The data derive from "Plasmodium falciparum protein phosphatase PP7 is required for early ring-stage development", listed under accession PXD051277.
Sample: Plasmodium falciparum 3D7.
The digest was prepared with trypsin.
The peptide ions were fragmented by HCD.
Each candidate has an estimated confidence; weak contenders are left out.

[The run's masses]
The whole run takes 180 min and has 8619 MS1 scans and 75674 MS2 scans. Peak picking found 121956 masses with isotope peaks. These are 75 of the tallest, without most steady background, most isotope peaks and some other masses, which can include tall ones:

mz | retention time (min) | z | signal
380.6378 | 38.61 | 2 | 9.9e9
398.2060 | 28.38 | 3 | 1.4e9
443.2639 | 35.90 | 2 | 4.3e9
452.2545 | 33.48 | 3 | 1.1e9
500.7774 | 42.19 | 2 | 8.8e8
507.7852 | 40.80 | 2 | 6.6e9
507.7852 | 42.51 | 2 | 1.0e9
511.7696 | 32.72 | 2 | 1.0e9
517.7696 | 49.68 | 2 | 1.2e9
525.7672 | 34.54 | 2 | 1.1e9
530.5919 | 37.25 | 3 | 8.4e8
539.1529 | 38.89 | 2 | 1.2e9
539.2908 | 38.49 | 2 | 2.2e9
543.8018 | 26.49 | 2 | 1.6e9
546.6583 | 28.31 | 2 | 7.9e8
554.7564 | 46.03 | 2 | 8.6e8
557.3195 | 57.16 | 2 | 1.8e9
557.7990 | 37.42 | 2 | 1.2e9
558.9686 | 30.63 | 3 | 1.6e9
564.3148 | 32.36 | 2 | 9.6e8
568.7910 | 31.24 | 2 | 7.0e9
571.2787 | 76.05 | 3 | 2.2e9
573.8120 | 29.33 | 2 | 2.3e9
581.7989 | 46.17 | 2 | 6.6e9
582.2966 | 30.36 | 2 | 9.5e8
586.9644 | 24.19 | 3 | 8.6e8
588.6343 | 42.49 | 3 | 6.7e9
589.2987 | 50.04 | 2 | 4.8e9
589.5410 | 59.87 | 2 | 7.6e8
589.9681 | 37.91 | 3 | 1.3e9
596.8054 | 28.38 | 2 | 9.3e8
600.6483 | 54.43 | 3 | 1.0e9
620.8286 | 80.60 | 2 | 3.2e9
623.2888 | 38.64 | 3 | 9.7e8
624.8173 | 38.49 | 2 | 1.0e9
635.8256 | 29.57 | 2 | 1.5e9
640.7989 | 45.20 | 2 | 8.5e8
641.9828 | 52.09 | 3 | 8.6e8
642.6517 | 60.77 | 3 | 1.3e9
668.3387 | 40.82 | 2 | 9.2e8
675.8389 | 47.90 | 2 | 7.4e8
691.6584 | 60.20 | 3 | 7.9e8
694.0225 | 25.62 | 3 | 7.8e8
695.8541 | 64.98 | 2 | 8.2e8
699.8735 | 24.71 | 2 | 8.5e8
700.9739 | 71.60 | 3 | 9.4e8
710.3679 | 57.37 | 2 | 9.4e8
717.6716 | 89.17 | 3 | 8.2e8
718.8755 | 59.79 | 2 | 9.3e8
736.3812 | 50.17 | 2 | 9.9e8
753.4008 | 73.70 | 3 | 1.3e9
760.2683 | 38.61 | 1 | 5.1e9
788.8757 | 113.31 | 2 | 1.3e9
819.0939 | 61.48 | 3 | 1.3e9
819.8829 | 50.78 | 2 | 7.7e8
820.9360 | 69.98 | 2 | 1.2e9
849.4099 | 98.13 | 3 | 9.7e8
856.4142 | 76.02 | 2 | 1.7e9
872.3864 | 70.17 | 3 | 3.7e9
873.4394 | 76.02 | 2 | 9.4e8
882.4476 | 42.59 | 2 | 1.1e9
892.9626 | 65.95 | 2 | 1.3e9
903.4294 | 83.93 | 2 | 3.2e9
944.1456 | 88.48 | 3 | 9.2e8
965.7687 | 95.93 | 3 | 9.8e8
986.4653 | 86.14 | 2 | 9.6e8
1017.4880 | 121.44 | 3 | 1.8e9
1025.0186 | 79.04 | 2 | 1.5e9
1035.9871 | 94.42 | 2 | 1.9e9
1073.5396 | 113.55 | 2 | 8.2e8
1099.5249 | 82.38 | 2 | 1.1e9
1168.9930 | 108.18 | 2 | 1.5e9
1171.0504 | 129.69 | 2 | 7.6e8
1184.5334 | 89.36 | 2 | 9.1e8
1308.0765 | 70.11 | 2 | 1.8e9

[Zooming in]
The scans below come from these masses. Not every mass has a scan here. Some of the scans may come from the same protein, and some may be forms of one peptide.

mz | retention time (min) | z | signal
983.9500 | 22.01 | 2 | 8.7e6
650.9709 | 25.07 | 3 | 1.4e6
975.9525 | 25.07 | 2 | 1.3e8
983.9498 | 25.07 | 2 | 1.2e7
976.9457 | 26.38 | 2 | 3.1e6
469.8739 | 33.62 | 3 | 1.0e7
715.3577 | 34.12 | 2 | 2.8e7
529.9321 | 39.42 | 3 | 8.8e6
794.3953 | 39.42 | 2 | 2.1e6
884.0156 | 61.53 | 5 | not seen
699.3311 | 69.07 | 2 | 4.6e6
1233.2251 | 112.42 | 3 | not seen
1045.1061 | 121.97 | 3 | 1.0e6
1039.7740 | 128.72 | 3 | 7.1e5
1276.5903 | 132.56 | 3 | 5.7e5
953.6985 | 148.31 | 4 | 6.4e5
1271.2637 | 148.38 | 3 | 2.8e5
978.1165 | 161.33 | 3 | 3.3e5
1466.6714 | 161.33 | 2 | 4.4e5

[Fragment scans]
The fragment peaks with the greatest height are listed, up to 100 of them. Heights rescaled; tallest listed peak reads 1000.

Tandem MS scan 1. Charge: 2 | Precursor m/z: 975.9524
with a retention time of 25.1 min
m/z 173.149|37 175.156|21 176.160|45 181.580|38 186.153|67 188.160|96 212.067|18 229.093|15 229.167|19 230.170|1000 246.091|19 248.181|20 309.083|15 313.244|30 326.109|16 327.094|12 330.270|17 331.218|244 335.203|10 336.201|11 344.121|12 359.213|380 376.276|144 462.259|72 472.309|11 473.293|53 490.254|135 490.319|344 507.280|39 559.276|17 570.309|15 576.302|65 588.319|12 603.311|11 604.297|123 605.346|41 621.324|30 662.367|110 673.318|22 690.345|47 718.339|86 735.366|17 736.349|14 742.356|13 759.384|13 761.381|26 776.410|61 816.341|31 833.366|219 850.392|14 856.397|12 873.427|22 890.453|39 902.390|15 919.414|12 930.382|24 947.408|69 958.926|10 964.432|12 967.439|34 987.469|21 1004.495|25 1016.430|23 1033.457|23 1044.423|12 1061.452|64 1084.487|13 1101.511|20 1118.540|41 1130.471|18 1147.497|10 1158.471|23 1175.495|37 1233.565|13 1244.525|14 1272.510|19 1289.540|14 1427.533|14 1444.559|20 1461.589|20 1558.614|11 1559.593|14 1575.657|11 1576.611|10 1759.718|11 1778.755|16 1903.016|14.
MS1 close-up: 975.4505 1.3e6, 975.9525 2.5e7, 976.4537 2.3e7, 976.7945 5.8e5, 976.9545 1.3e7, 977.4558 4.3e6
Interpreted peaks:
- 376.276: y1+
- 490.319: y2+
- 605.346: y3+
- 662.367: y4+
- 776.410: y5+
- 890.453: y6+
- 1004.495: y7+
- 1118.540: y8+
- 1233.565: y9+
- 359.213: b1+
- 490.254: b2+
- 604.297: b3+
- 718.339: b4+
- 833.366: b5+
- 947.408: b6+
- 1061.452: b7+
- 1175.495: b8+
- 1289.540: b9+
- 1461.589: b11+
- 472.309: y2-H2O+
- 473.293: y2-NH3+
- 588.319: y3-NH3+
- 759.384: y5-NH3+
- 873.427: y6-NH3+
- 987.469: y7-NH3+
- 1101.511: y8-NH3+
- 816.341: b5-NH3+
- 930.382: b6-NH3+
- 1044.423: b7-NH3+
- 1158.471: b8-NH3+
- 1272.510: b9-NH3+
- 1444.559: b11-NH3+
- 1558.614: b12-NH3+
- 331.218: a1+
- 462.259: a2+
- 576.302: a3+
- 690.345: a4+
- 919.414: a6+
- 1033.457: a7+
- 1147.497: a8+
- 967.439: p-NH3++
- 229.093: int. NN
- 246.091: int. MN
- 344.121: int. NND
- 230.170: cleaved tag
Sequence: (+229.16)-EMNNDNNNNGDNK(+229.16)
Assignment confidence: firm, 99%

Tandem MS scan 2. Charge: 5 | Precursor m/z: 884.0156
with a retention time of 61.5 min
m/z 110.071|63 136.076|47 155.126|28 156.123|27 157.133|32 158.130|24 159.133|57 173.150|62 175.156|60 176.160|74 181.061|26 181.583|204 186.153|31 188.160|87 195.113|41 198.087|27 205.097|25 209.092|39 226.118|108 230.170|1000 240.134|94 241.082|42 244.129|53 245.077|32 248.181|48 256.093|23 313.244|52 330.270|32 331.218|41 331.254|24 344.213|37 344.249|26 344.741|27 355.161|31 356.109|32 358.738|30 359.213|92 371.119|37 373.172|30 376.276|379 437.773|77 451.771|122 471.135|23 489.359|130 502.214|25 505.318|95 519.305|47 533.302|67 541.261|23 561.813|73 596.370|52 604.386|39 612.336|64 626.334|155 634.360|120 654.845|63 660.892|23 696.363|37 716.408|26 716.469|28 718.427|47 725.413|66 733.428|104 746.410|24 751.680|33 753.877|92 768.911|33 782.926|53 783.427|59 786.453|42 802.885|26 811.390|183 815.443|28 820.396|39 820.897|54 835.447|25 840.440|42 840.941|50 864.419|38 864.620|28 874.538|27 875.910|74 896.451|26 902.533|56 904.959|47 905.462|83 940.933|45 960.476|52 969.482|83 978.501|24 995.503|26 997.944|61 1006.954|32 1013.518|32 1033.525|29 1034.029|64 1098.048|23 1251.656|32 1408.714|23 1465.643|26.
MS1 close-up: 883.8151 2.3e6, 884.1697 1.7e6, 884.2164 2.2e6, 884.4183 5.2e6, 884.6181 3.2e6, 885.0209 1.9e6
Interpreted peaks: none made
Sequence: not identified

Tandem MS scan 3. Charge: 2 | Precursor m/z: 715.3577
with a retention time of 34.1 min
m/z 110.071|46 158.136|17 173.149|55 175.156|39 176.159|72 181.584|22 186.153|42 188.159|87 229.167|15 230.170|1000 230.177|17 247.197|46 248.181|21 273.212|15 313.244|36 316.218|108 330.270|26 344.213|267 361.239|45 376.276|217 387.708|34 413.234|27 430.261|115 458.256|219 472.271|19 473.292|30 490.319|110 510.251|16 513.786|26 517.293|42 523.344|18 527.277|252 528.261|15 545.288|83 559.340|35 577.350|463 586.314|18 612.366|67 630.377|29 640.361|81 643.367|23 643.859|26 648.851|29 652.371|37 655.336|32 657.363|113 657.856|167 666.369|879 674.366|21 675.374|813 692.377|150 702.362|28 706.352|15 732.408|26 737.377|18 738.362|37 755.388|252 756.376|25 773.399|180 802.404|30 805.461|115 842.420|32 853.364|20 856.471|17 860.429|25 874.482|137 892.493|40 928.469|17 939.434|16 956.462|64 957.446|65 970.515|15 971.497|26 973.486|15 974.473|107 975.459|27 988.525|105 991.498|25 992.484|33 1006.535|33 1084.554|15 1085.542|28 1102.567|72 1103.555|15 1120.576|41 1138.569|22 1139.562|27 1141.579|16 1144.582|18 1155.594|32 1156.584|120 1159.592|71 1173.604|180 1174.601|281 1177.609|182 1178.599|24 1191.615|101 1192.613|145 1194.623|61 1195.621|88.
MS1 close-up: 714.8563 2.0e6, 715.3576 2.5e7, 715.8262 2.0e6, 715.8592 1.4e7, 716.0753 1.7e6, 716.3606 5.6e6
Interpreted peaks:
- 376.276: y1+
- 490.319: y2+
- 577.350: y3+
- 692.377: y4+
- 805.461: y5+
- 344.213: b1+
- 458.256: b2+
- 853.364: b5+
- 473.292: y2-NH3+
- 559.340: y3-H2O+
- 674.366: y4-H2O+
- 874.482: y6-H3PO4+
- 988.525: y7-H3PO4+
- 527.277: b3-H3PO4+
- 640.361: b4-H3PO4+
- 755.388: b5-H3PO4+
- 842.420: b6-H3PO4+
- 956.462: b7-H3PO4+
- 316.218: a1+
- 430.261: a2+
- 666.369: p-H3PO4++
- 706.352: p-H2O++
- 230.170: cleaved tag
Sequence: (+229.16)-NNS(+79.97)LDSNK(+229.16)
Assignment confidence: firm, 99%

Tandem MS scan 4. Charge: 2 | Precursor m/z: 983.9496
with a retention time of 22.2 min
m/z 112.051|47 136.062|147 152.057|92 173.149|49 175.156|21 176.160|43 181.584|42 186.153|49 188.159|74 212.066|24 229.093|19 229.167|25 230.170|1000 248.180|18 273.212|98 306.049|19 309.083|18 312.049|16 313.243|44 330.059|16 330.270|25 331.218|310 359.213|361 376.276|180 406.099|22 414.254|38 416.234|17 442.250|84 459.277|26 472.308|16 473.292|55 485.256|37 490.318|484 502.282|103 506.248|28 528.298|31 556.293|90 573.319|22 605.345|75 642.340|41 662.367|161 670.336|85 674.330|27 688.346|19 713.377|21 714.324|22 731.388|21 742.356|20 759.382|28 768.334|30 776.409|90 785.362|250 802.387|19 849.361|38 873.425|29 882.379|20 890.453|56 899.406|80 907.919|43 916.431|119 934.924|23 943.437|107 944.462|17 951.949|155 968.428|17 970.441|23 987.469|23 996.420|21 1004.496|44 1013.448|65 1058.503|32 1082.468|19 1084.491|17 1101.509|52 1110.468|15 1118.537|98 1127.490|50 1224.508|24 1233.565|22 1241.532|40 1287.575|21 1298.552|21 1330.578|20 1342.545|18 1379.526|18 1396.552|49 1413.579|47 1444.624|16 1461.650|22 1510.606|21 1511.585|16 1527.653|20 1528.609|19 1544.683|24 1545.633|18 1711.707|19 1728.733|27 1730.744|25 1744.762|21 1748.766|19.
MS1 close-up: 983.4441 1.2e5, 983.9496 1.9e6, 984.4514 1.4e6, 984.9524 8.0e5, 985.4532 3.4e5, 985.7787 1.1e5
Compared with scan 1, this peptide measures about 15.99 Da heavier. The peaks in common include that scan's y2+, y3+, y4+, y5+, y6+, y7+, y8+ and y9+. Moved by the same mass: scan 1's b2+ to 506.248, b5+ to 849.361.
Interpreted peaks:
- 376.276: y1+
- 490.318: y2+
- 605.345: y3+
- 662.367: y4+
- 776.409: y5+
- 890.453: y6+
- 1004.496: y7+
- 1118.537: y8+
- 1233.565: y9+
- 1461.650: y11+
- 359.213: b1+
- 506.248: b2+
- 849.361: b5+
- 472.308: y2-H2O+
- 473.292: y2-NH3+
- 759.382: y5-NH3+
- 873.425: y6-NH3+
- 987.469: y7-NH3+
- 1101.509: y8-NH3+
- 1330.578: y10-NH3+
- 1444.624: y11-NH3+
- 1544.683: y12-CH4SO+
- 442.250: b2-CH4SO+
- 556.293: b3-CH4SO+
- 670.336: b4-CH4SO+
- 785.362: b5-CH4SO+
- 899.406: b6-CH4SO+
- 1013.448: b7-CH4SO+
- 1127.490: b8-CH4SO+
- 1241.532: b9-CH4SO+
- 1298.552: b10-CH4SO+
- 1413.579: b11-CH4SO+
- 331.218: a1+
- 951.949: p-CH4SO++
- 230.170: cleaved tag
Sequence: (+229.16)-EM(+15.99)NNDNNNNGDNK(+229.16)
Assignment confidence: firm, 99%

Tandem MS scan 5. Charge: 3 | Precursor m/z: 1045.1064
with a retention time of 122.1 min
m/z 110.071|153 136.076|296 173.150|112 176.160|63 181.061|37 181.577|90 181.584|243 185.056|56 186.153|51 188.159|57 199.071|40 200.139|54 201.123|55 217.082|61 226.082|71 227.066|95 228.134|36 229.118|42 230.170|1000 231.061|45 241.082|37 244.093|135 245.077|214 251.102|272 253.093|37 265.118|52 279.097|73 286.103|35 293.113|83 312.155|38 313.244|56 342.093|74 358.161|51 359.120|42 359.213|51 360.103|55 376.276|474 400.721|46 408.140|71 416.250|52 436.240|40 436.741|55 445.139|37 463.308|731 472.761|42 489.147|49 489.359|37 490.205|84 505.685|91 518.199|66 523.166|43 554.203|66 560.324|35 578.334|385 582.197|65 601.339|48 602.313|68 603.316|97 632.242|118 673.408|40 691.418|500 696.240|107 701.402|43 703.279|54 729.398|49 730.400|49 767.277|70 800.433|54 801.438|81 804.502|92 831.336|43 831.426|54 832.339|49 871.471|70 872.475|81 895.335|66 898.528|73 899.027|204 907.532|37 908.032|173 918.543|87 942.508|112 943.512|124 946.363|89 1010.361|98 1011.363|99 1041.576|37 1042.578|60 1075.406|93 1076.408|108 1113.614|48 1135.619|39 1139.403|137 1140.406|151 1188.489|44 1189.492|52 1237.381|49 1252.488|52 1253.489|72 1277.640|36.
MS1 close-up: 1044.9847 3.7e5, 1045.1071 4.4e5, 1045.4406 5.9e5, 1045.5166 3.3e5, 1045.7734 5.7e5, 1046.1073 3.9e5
Interpreted peaks:
- 376.276: y1+
- 463.308: y2+
- 578.334: y3+
- 691.418: y4+
- 804.502: y5+
- 918.543: y6+
- 1277.640: y9+
- 1237.381: b10+
- 560.324: y3-H2O+
- 673.408: y4-H2O+
- 445.139: b4-H3PO4+
- 582.197: b5-H3PO4+
- 696.240: b6-H3PO4+
- 767.277: b7-H3PO4+
- 895.335: b8-H3PO4+
- 1010.361: b9-H3PO4+
- 505.685: b9-H3PO4++
- 1139.403: b10-H3PO4+
- 1252.488: b11-H3PO4+
- 342.093: int. EDD-H2O
- 358.161: int. DEL
- 359.120: int. DEN
- 360.103: int. EDD
- 408.140: int. DYE
- 489.147: int. EDDE
- 523.166: int. DYED
- 110.071: imm. H
- 136.076: imm. Y
- 230.170: cleaved tag
- 1011.363: b9-H3PO4+ isotope
- 1140.406: b10-H3PO4+ isotope
- 1253.489: b11-H3PO4+ isotope
Sequence: (+42.01)-AS(+79.97)M(+15.99)DHNAQDELVDYEDDENILDSK(+229.16)
Assignment confidence: firm, 99%

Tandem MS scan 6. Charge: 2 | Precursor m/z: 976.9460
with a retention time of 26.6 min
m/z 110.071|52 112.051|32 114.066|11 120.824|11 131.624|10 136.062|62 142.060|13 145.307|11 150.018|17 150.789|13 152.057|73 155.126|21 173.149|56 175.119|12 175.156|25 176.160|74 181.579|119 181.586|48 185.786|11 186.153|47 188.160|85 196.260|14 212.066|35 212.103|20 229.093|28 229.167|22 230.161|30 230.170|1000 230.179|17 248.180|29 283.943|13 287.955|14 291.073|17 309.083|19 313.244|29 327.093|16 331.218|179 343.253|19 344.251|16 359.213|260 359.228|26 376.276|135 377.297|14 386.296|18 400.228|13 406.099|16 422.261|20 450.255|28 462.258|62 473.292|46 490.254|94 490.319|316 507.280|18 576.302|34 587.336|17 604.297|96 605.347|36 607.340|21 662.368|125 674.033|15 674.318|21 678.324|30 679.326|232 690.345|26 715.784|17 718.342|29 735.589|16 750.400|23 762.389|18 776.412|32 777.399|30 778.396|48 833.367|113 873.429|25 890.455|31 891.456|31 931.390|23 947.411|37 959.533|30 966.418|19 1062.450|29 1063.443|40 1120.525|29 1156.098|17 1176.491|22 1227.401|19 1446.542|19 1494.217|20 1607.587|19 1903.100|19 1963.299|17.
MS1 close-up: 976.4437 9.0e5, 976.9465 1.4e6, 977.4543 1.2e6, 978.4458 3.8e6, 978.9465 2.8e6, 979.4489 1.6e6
Interpreted peaks:
- 376.276: y1+
- 490.319: y2+
- 605.347: y3+
- 662.368: y4+
- 776.412: y5+
- 890.455: y6+
- 359.213: b1+
- 490.254: b2+
- 604.297: b3+
- 718.342: b4+
- 833.367: b5+
- 947.411: b6+
- 1176.491: b8+
- 473.292: y2-NH3+
- 587.336: y3-H2O+
- 873.429: y6-NH3+
- 331.218: a1+
- 462.258: a2+
- 576.302: a3+
- 690.345: a4+
- 230.170: cleaved tag
- 891.456: y6+ isotope
Sequence: (+229.16)-EMNNDNN(+0.98)NNGDNK(+229.16) at M+1
Assignment confidence: good, 85%

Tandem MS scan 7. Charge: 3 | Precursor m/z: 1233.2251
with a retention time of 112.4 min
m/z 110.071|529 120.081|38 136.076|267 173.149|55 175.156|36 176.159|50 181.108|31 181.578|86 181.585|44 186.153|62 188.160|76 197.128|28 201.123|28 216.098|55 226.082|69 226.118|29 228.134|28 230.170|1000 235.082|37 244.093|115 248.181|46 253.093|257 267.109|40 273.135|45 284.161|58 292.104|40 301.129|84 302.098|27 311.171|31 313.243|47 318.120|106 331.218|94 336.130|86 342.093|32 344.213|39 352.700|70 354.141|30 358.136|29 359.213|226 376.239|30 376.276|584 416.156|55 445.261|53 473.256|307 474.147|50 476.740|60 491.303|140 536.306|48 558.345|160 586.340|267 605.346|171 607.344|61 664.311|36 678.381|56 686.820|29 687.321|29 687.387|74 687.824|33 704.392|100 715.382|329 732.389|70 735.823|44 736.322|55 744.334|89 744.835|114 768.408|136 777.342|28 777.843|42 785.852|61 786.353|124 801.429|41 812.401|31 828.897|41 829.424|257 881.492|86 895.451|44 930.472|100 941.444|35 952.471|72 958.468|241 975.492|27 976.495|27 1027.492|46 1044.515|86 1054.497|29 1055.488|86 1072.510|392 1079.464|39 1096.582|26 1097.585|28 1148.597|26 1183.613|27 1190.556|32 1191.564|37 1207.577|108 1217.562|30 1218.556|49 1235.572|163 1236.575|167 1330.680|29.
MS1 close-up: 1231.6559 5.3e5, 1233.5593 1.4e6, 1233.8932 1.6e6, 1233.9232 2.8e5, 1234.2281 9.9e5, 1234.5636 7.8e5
Interpreted peaks:
- 376.276: y1+
- 491.303: y2+
- 605.346: y3+
- 768.408: y4+
- 881.492: y5+
- 1096.582: y7+
- 1183.613: y8+
- 1330.680: y9+
- 359.213: b1+
- 473.256: b2+
- 586.340: b3+
- 715.382: b4+
- 829.424: b5+
- 958.468: b6+
- 1072.510: b7+
- 1235.572: b8+
- 686.820: b9++
- 744.334: b10++
- 828.897: y12-NH3++
- 812.401: b5-NH3+
- 941.444: b6-NH3+
- 1054.497: b7-H2O+
- 1055.488: b7-NH3+
- 1217.562: b8-H2O+
- 1218.556: b8-NH3+
- 735.823: b10-NH3++
- 785.852: b11-H3PO4++
- 331.218: a1+
- 445.261: a2+
- 558.345: a3+
- 687.387: a4+
- 801.429: a5+
- 930.472: a6+
- 1044.515: a7+
- 1207.577: a8+
- 216.098: int. SQ
- 226.082: int. EN-H2O
- 228.134: int. NL
- 244.093: int. EN
- 253.093: int. HD
- 273.135: int. YH-CO
- 301.129: int. YH
- 358.136: int. NEN
- 416.156: int. YHD
- 474.147: int. NEDD
- 110.071: imm. H
- 120.081: imm. F
- 136.076: imm. Y
- 230.170: cleaved tag
- 687.321: b9++ isotope
- 687.824: b9++ 2nd isotope
- 736.322: b10-NH3++ isotope
- 744.835: b10++ isotope
- 1097.585: y7+ isotope
- 1236.575: b8+ isotope
Sequence: (+229.16)-ENLENENYHDT(+79.97)INEDDIFSSQLYNDK(+229.16)
Assignment confidence: firm, 99%

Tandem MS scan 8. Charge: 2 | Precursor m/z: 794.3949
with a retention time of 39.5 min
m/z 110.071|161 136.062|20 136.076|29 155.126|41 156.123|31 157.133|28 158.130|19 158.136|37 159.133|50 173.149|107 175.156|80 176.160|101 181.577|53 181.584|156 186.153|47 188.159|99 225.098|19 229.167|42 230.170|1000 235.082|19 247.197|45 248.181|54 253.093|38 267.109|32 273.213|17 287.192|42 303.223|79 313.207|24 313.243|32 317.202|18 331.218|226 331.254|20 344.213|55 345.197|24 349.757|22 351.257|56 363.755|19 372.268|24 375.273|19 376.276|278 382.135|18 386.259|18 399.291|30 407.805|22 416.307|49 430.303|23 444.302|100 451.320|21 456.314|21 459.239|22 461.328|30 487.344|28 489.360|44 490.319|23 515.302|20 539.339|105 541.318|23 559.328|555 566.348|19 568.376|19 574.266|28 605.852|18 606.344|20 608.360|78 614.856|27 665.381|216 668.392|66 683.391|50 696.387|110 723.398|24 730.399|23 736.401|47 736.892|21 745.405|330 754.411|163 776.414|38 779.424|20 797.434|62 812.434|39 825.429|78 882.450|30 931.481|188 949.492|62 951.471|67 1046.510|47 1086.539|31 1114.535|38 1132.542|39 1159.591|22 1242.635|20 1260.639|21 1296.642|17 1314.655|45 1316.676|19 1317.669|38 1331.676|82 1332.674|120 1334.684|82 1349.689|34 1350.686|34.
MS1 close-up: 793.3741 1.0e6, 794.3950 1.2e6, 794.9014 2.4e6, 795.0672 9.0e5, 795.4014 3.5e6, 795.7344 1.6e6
Interpreted peaks:
- 376.276: y1+
- 539.339: y2+
- 331.218: b1+
- 444.302: b2+
- 559.328: b3+
- 696.387: b4+
- 825.429: b5+
- 882.450: b6+
- 608.360: y3-H3PO4+
- 665.381: y4-H3PO4+
- 931.481: y6-H3PO4+
- 1046.510: y7-H3PO4+
- 1159.591: y8-H3PO4+
- 541.318: b3-H2O+
- 951.471: b7-H3PO4+
- 1114.535: b8-H3PO4+
- 303.223: a1+
- 416.307: a2+
- 668.392: a4+
- 797.434: a5+
- 745.405: p-H3PO4++
- 225.098: int. DH-CO
- 253.093: int. DH
- 267.109: int. HE
- 382.135: int. DHE
- 110.071: imm. H
- 136.076: imm. Y
- 230.170: cleaved tag
Sequence: (+229.16)-TIDHEGS(+79.97)YK(+229.16)
Assignment confidence: firm, 99%

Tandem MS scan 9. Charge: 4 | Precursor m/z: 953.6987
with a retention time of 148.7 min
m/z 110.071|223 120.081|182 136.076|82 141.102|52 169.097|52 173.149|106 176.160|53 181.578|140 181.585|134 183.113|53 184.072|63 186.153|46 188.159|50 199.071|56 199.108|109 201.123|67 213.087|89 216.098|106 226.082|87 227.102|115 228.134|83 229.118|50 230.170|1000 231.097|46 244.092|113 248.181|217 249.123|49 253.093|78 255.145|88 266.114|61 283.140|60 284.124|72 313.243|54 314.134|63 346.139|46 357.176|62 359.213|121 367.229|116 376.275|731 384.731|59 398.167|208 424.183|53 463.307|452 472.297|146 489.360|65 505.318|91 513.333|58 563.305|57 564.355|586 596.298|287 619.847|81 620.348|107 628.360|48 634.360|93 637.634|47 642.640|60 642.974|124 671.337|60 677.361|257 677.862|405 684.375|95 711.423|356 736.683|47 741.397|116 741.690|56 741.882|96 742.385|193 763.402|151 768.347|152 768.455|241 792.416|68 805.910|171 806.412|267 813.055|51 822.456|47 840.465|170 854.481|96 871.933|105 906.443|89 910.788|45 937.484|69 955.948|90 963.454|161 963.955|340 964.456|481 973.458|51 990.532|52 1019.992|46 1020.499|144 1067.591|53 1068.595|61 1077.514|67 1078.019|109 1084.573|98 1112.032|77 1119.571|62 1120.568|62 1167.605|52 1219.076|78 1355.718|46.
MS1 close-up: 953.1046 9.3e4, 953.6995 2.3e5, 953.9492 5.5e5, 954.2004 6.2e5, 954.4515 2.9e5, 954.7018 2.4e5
Interpreted peaks:
- 376.275: y1+
- 463.307: y2+
- 564.355: y3+
- 711.423: y4+
- 840.465: y5+
- 1067.591: y7+
- 367.229: b1+
- 596.298: b3+
- 768.347: b5+
- 563.305: b6++
- 619.847: b7++
- 677.361: b8++
- 741.882: b9++
- 805.910: b10++
- 822.456: y5-H2O+
- 937.484: y6-NH3+
- 963.454: b13-H3PO4++
- 1019.992: b14-H3PO4++
- 357.176: int. INE
- 110.071: imm. H
- 120.081: imm. F
- 230.170: cleaved tag
- 620.348: b7++ isotope
- 677.862: b8++ isotope
- 806.412: b10++ isotope
- 963.955: b13-H3PO4++ isotope
- 964.456: b13-H3PO4++ 2nd isotope
- 1068.595: y7+ isotope
Sequence: (+229.16)-HNDGDK(+229.16)IDEQMS(+79.97)DINS(+79.97)VDLINEFTSK(+229.16)
Assignment confidence: firm, 99%

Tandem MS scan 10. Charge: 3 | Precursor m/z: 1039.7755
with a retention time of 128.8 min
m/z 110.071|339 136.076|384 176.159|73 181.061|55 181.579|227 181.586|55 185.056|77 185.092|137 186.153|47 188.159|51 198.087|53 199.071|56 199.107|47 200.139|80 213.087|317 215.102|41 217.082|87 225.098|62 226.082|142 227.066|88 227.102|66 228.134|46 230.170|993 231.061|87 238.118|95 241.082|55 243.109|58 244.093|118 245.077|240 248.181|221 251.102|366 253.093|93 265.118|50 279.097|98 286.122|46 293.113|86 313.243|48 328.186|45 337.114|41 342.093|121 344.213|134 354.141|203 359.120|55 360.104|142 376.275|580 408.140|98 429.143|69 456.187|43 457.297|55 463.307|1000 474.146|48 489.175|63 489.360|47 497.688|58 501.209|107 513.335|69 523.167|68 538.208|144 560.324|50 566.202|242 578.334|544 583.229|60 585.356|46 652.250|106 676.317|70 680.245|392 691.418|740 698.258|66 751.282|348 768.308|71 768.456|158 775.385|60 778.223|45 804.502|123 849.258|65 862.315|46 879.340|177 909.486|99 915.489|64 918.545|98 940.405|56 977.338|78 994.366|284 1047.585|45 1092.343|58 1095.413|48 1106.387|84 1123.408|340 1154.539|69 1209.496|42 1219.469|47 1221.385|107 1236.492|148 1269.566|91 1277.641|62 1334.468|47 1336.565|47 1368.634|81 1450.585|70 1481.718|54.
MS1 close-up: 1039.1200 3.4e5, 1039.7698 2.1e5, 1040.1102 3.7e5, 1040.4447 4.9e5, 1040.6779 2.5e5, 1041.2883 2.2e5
Compared with scan 5, this peptide measures about 15.99 Da lighter. Recurring here: scan 5's y1+, y2+, y3+, y4+, y5+, y6+ and y9+. Moved by the same mass: scan 5's b10+ to 1221.385.
Interpreted peaks:
- 376.275: y1+
- 463.307: y2+
- 578.334: y3+
- 691.418: y4+
- 804.502: y5+
- 918.545: y6+
- 1047.585: y7+
- 1277.641: y9+
- 778.223: b6+
- 849.258: b7+
- 1092.343: b9+
- 1221.385: b10+
- 1334.468: b11+
- 560.324: y3-H2O+
- 429.143: b4-H3PO4+
- 566.202: b5-H3PO4+
- 680.245: b6-H3PO4+
- 751.282: b7-H3PO4+
- 879.340: b8-H3PO4+
- 994.366: b9-H3PO4+
- 497.688: b9-H3PO4++
- 1123.408: b10-H3PO4+
- 1236.492: b11-H3PO4+
- 1450.585: b13-H3PO4+
- 200.139: int. NI-CO
- 215.102: int. VD
- 217.082: int. DE-CO
- 225.098: int. DH-CO
- 227.066: int. DE-H2O
- 228.134: int. NI
- 231.061: int. DD
- 244.093: int. QD
- 245.077: int. DE
- 251.102: int. DY-CO
- 253.093: int. DH
- 265.118: int. YE-CO
- 279.097: int. DY
- 293.113: int. YE
- 328.186: int. LVD
- 342.093: int. EDD-H2O
- 359.120: int. DEN
- 360.104: int. EDD
- 408.140: int. DYE
- 474.146: int. DDEN
- 523.167: int. DYED
- 110.071: imm. H
- 136.076: imm. Y
- 230.170: cleaved tag
Sequence: (+42.01)-AS(+79.97)MDHNAQDELVDYEDDENILDSK(+229.16)
Assignment confidence: firm, 99%

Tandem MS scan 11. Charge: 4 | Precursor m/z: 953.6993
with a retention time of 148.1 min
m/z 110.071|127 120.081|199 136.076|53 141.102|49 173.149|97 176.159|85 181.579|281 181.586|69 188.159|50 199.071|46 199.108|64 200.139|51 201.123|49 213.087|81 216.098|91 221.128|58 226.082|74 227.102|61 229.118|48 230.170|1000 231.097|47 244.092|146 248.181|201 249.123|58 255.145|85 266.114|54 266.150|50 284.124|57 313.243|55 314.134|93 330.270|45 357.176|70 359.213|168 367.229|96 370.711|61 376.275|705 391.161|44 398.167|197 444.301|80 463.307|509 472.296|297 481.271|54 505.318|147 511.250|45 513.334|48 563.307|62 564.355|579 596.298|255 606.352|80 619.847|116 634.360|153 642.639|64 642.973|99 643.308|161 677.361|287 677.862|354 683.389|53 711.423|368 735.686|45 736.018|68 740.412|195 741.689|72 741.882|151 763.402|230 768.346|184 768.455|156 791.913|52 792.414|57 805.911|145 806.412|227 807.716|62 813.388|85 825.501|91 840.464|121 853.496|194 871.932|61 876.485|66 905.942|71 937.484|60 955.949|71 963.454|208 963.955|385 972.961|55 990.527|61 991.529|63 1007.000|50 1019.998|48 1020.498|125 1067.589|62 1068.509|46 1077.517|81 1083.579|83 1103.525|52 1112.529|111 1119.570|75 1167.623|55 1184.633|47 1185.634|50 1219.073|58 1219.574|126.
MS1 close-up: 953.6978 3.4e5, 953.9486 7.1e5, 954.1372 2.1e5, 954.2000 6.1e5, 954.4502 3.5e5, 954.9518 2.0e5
The same precursor as scan 9. Recurring here: scan 9's b9++, b10++, y1+, y2+, y3+, y4+, y5+ and y7+.
Interpreted peaks:
- 376.275: y1+
- 463.307: y2+
- 564.355: y3+
- 711.423: y4+
- 840.464: y5+
- 1067.589: y7+
- 367.229: b1+
- 481.271: b2+
- 596.298: b3+
- 768.346: b5+
- 563.307: b6++
- 619.847: b7++
- 677.361: b8++
- 741.882: b9++
- 805.911: b10++
- 937.484: y6-NH3+
- 905.942: b12-H3PO4++
- 963.454: b13-H3PO4++
- 1019.998: b14-H3PO4++
- 357.176: int. INE
- 391.161: int. NEF
- 110.071: imm. H
- 120.081: imm. F
- 230.170: cleaved tag
- 677.862: b8++ isotope
- 806.412: b10++ isotope
- 963.955: b13-H3PO4++ isotope
Sequence: (+229.16)-HNDGDK(+229.16)IDEQMS(+79.97)DINS(+79.97)VDLINEFTSK(+229.16)
Assignment confidence: firm, 99%

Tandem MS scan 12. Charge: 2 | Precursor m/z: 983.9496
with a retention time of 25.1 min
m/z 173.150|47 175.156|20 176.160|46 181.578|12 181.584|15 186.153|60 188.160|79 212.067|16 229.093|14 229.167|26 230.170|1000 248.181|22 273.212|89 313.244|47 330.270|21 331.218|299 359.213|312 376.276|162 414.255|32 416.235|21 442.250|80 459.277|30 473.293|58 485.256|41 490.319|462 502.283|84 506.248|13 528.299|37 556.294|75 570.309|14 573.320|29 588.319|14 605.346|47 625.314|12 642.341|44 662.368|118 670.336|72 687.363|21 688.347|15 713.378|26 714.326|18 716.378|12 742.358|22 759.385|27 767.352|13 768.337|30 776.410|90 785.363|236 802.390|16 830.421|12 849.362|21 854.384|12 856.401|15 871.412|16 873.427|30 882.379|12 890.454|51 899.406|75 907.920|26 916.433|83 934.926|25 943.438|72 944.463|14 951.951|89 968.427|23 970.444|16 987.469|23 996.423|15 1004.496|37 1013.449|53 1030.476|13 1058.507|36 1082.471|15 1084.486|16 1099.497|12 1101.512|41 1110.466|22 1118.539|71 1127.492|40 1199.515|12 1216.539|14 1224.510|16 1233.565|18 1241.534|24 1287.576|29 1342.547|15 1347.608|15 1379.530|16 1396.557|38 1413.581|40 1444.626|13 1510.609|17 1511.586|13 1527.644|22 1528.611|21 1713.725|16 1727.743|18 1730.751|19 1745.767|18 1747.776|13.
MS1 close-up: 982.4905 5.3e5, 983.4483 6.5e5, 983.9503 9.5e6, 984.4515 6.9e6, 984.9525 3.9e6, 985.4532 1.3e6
The same precursor as scan 4, but 3 min later. Recurring here: that scan's y2+, y3+, y4+, y5+, y6+, y7+, y8+ and y9+.
Interpreted peaks:
- 376.276: y1+
- 490.319: y2+
- 605.346: y3+
- 662.368: y4+
- 776.410: y5+
- 890.454: y6+
- 1004.496: y7+
- 1118.539: y8+
- 1233.565: y9+
- 1347.608: y10+
- 359.213: b1+
- 506.248: b2+
- 849.362: b5+
- 473.293: y2-NH3+
- 588.319: y3-NH3+
- 759.385: y5-NH3+
- 873.427: y6-NH3+
- 987.469: y7-NH3+
- 1101.512: y8-NH3+
- 1216.539: y9-NH3+
- 1444.626: y11-NH3+
- 442.250: b2-CH4SO+
- 556.294: b3-CH4SO+
- 670.336: b4-CH4SO+
- 785.363: b5-CH4SO+
- 899.406: b6-CH4SO+
- 1013.449: b7-CH4SO+
- 1127.492: b8-CH4SO+
- 1241.534: b9-CH4SO+
- 1413.581: b11-CH4SO+
- 331.218: a1+
- 951.951: p-CH4SO++
- 230.170: cleaved tag
Sequence: (+229.16)-EM(+15.99)NNDNNNNGDNK(+229.16)
Assignment confidence: firm, 99%

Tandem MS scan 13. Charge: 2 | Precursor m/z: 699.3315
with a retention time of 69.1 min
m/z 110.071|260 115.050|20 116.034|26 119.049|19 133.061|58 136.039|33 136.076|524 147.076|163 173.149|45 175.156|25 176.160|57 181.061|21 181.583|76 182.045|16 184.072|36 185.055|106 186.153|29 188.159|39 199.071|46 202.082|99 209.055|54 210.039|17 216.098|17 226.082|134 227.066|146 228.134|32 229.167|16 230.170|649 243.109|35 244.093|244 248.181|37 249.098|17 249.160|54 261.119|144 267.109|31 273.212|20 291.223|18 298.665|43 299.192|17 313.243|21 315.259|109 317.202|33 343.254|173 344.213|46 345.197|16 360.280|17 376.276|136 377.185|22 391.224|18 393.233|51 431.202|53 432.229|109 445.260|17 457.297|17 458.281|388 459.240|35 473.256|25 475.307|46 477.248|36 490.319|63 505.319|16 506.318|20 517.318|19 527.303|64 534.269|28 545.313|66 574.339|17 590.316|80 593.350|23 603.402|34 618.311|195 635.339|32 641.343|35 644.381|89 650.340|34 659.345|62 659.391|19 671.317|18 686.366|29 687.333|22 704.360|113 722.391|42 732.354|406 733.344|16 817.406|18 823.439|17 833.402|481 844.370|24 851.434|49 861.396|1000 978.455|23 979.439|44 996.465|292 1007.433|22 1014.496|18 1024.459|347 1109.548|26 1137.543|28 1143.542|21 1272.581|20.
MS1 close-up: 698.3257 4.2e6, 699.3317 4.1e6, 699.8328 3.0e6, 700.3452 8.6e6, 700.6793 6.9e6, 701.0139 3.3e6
Interpreted peaks:
- 147.076: y1+
- 261.119: y2+
- 343.254: b1+
- 458.281: b2+
- 618.311: b3+
- 732.354: b4+
- 861.396: b5+
- 1024.459: b6+
- 1137.543: b7+
- 243.109: y2-H2O+
- 244.093: y2-NH3+
- 844.370: b5-NH3+
- 1007.433: b6-NH3+
- 315.259: a1+
- 590.316: a3+
- 704.360: a4+
- 833.402: a5+
- 996.465: a6+
- 1109.548: a7+
- 228.134: int. IN
- 136.076: imm. Y
- 230.170: cleaved tag
Sequence: (+229.16)-IDC(+57.02)NEYINQ
Assignment confidence: firm, 99%

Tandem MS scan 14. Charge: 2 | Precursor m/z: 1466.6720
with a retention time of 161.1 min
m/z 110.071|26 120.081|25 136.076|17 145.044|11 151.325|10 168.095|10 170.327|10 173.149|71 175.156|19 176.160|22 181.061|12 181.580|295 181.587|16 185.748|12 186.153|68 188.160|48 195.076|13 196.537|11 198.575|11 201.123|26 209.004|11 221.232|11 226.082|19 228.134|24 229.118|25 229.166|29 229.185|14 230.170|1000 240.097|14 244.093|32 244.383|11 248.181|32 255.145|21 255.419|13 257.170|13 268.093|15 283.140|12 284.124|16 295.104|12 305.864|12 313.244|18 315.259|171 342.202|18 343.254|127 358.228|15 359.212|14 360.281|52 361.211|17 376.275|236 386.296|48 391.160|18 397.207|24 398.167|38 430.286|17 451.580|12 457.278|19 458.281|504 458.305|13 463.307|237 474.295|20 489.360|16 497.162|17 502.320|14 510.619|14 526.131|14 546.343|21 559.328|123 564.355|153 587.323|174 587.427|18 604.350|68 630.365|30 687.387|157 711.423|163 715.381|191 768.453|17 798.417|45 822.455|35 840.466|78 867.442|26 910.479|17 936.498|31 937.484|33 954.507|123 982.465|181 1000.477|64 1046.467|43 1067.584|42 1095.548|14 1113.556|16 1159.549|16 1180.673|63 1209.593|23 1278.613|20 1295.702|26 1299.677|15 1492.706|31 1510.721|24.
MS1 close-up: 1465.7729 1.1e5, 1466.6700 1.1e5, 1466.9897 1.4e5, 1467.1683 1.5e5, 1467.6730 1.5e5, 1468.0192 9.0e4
Compared with scan 9, the neutral mass is about 879.44 Da lighter. Shared peaks include that scan's y1+, y2+, y3+, y4+, y5+ and y7+.
Interpreted peaks:
- 376.275: y1+
- 463.307: y2+
- 564.355: y3+
- 711.423: y4+
- 840.466: y5+
- 954.507: y6+
- 1067.584: y7+
- 1180.673: y8+
- 1295.702: y9+
- 343.254: b1+
- 458.281: b2+
- 587.323: b3+
- 715.381: b4+
- 546.343: y3-H2O+
- 822.455: y5-H2O+
- 936.498: y6-H2O+
- 937.484: y6-NH3+
- 798.417: b5-CH4SO+
- 1046.467: b7-H3PO4+
- 1159.549: b8-H3PO4+
- 315.259: a1+
- 430.286: a2+
- 559.328: a3+
- 687.387: a4+
- 201.123: int. DI-CO
- 226.082: int. NE-H2O
- 228.134: int. IN
- 229.118: int. DI
- 244.093: int. NE
- 342.202: int. DLI
- 391.160: int. NEF
- 120.081: imm. F
- 230.170: cleaved tag
Sequence: (+229.16)-IDEQM(+15.99)S(+79.97)DINS(+79.97)VDLINEFTSK(+229.16)
Assignment confidence: firm, 99%

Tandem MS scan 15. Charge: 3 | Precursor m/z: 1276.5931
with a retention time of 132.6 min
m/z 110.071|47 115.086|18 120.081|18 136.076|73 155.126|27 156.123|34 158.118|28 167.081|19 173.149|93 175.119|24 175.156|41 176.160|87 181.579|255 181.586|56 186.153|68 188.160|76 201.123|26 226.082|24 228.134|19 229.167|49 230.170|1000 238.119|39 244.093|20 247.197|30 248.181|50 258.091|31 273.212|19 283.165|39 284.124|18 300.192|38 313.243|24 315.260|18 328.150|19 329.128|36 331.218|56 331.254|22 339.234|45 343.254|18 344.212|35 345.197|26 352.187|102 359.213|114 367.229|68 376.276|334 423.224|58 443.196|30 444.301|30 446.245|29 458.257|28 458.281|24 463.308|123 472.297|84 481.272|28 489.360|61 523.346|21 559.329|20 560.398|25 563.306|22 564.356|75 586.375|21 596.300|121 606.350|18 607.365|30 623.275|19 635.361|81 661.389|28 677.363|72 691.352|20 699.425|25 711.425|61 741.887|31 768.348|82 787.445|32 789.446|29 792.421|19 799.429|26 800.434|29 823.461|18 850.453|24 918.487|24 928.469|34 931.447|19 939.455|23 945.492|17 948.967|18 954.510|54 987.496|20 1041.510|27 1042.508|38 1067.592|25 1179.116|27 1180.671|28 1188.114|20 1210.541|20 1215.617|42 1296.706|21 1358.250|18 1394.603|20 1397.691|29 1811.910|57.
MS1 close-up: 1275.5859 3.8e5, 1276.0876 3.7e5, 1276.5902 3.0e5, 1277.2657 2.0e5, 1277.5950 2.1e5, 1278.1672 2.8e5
Against scan 11, this peptide measures about 15.99 Da heavier. Shared peaks include scan 11's b6++, b8++, b9++, y1+, y2+, y3+, y4+ and y7+.
Interpreted peaks:
- 376.276: y1+
- 463.308: y2+
- 564.356: y3+
- 711.425: y4+
- 954.510: y6+
- 1067.592: y7+
- 1180.671: y8+
- 367.229: b1+
- 481.272: b2+
- 596.300: b3+
- 768.348: b5+
- 563.306: b6++
- 677.363: b8++
- 741.887: b9++
- 339.234: a1+
- 586.375: int. DK(+229.16)I
- 110.071: imm. H
- 120.081: imm. F
- 230.170: cleaved tag
Sequence: (+229.16)-HNDGDK(+229.16)IDEQM(+15.99)S(+79.97)DINS(+79.97)VDLINEFTSK(+229.16)
Assignment confidence: firm, 99%

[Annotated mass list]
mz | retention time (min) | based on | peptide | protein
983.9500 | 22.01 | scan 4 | (+229.16)-EM(+15.99)NNDNNNNGDNK(+229.16) | RNA helicase (Q9TY94)
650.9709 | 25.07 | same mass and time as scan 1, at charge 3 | (+229.16)-EMNNDNNNNGDNK(+229.16) | RNA helicase (Q9TY94)
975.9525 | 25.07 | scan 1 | (+229.16)-EMNNDNNNNGDNK(+229.16) | RNA helicase (Q9TY94)
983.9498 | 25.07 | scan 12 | (+229.16)-EM(+15.99)NNDNNNNGDNK(+229.16) | RNA helicase (Q9TY94)
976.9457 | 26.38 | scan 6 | (+229.16)-EMNNDNN(+0.98)NNGDNK(+229.16) at M+1 | RNA helicase (Q9TY94)
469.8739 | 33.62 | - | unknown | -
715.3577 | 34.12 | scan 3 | (+229.16)-NNS(+79.97)LDSNK(+229.16) | a variant or close relative of WD repeat-containing protein (Q8IL37)
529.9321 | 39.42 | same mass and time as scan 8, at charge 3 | (+229.16)-TIDHEGS(+79.97)YK(+229.16) | WD repeat-containing protein (Q8IL37)
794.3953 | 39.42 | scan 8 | (+229.16)-TIDHEGS(+79.97)YK(+229.16) | WD repeat-containing protein (Q8IL37)
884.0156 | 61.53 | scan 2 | unknown | -
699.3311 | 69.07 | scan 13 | (+229.16)-IDC(+57.02)NEYINQ | RNA helicase (Q9TY94)
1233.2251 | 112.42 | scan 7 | (+229.16)-ENLENENYHDT(+79.97)INEDDIFSSQLYNDK(+229.16) | WD repeat-containing protein (Q8IL37)
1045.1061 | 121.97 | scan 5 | (+42.01)-AS(+79.97)M(+15.99)DHNAQDELVDYEDDENILDSK(+229.16) | RNA helicase (Q9TY94)
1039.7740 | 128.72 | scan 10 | (+42.01)-AS(+79.97)MDHNAQDELVDYEDDENILDSK(+229.16) | RNA helicase (Q9TY94)
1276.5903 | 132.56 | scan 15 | (+229.16)-HNDGDK(+229.16)IDEQM(+15.99)S(+79.97)DINS(+79.97)VDLINEFTSK(+229.16) | Serine/threonine-protein phosphatase (C6S3C9)
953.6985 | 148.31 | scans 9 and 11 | (+229.16)-HNDGDK(+229.16)IDEQMS(+79.97)DINS(+79.97)VDLINEFTSK(+229.16) | Serine/threonine-protein phosphatase (C6S3C9)
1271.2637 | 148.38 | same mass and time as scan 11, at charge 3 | (+229.16)-HNDGDK(+229.16)IDEQMS(+79.97)DINS(+79.97)VDLINEFTSK(+229.16) | Serine/threonine-protein phosphatase (C6S3C9)
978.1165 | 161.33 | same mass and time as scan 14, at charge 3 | (+229.16)-IDEQM(+15.99)S(+79.97)DINS(+79.97)VDLINEFTSK(+229.16) | Serine/threonine-protein phosphatase (C6S3C9)
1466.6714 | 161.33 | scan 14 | (+229.16)-IDEQM(+15.99)S(+79.97)DINS(+79.97)VDLINEFTSK(+229.16) | Serine/threonine-protein phosphatase (C6S3C9)

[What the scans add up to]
- Scans 1, 4, 5, 6, 10, 12 and 13: 3 peptides of RNA helicase (PF3D7_0209800, Q9TY94). These scans cover residues 2-25, 130-142 and 449-457 of its 457 residues.
- Scans 3, 7 and 8: 3 peptides of WD repeat-containing protein (PF3D7_1443400, Q8IL37) or of its close relatives.
- Scans 9, 11, 14 and 15: 2 peptides of Serine/threonine-protein phosphatase (PF3D7_1018200, C6S3C9). These scans cover residues 2060-2085 of its 2166 residues.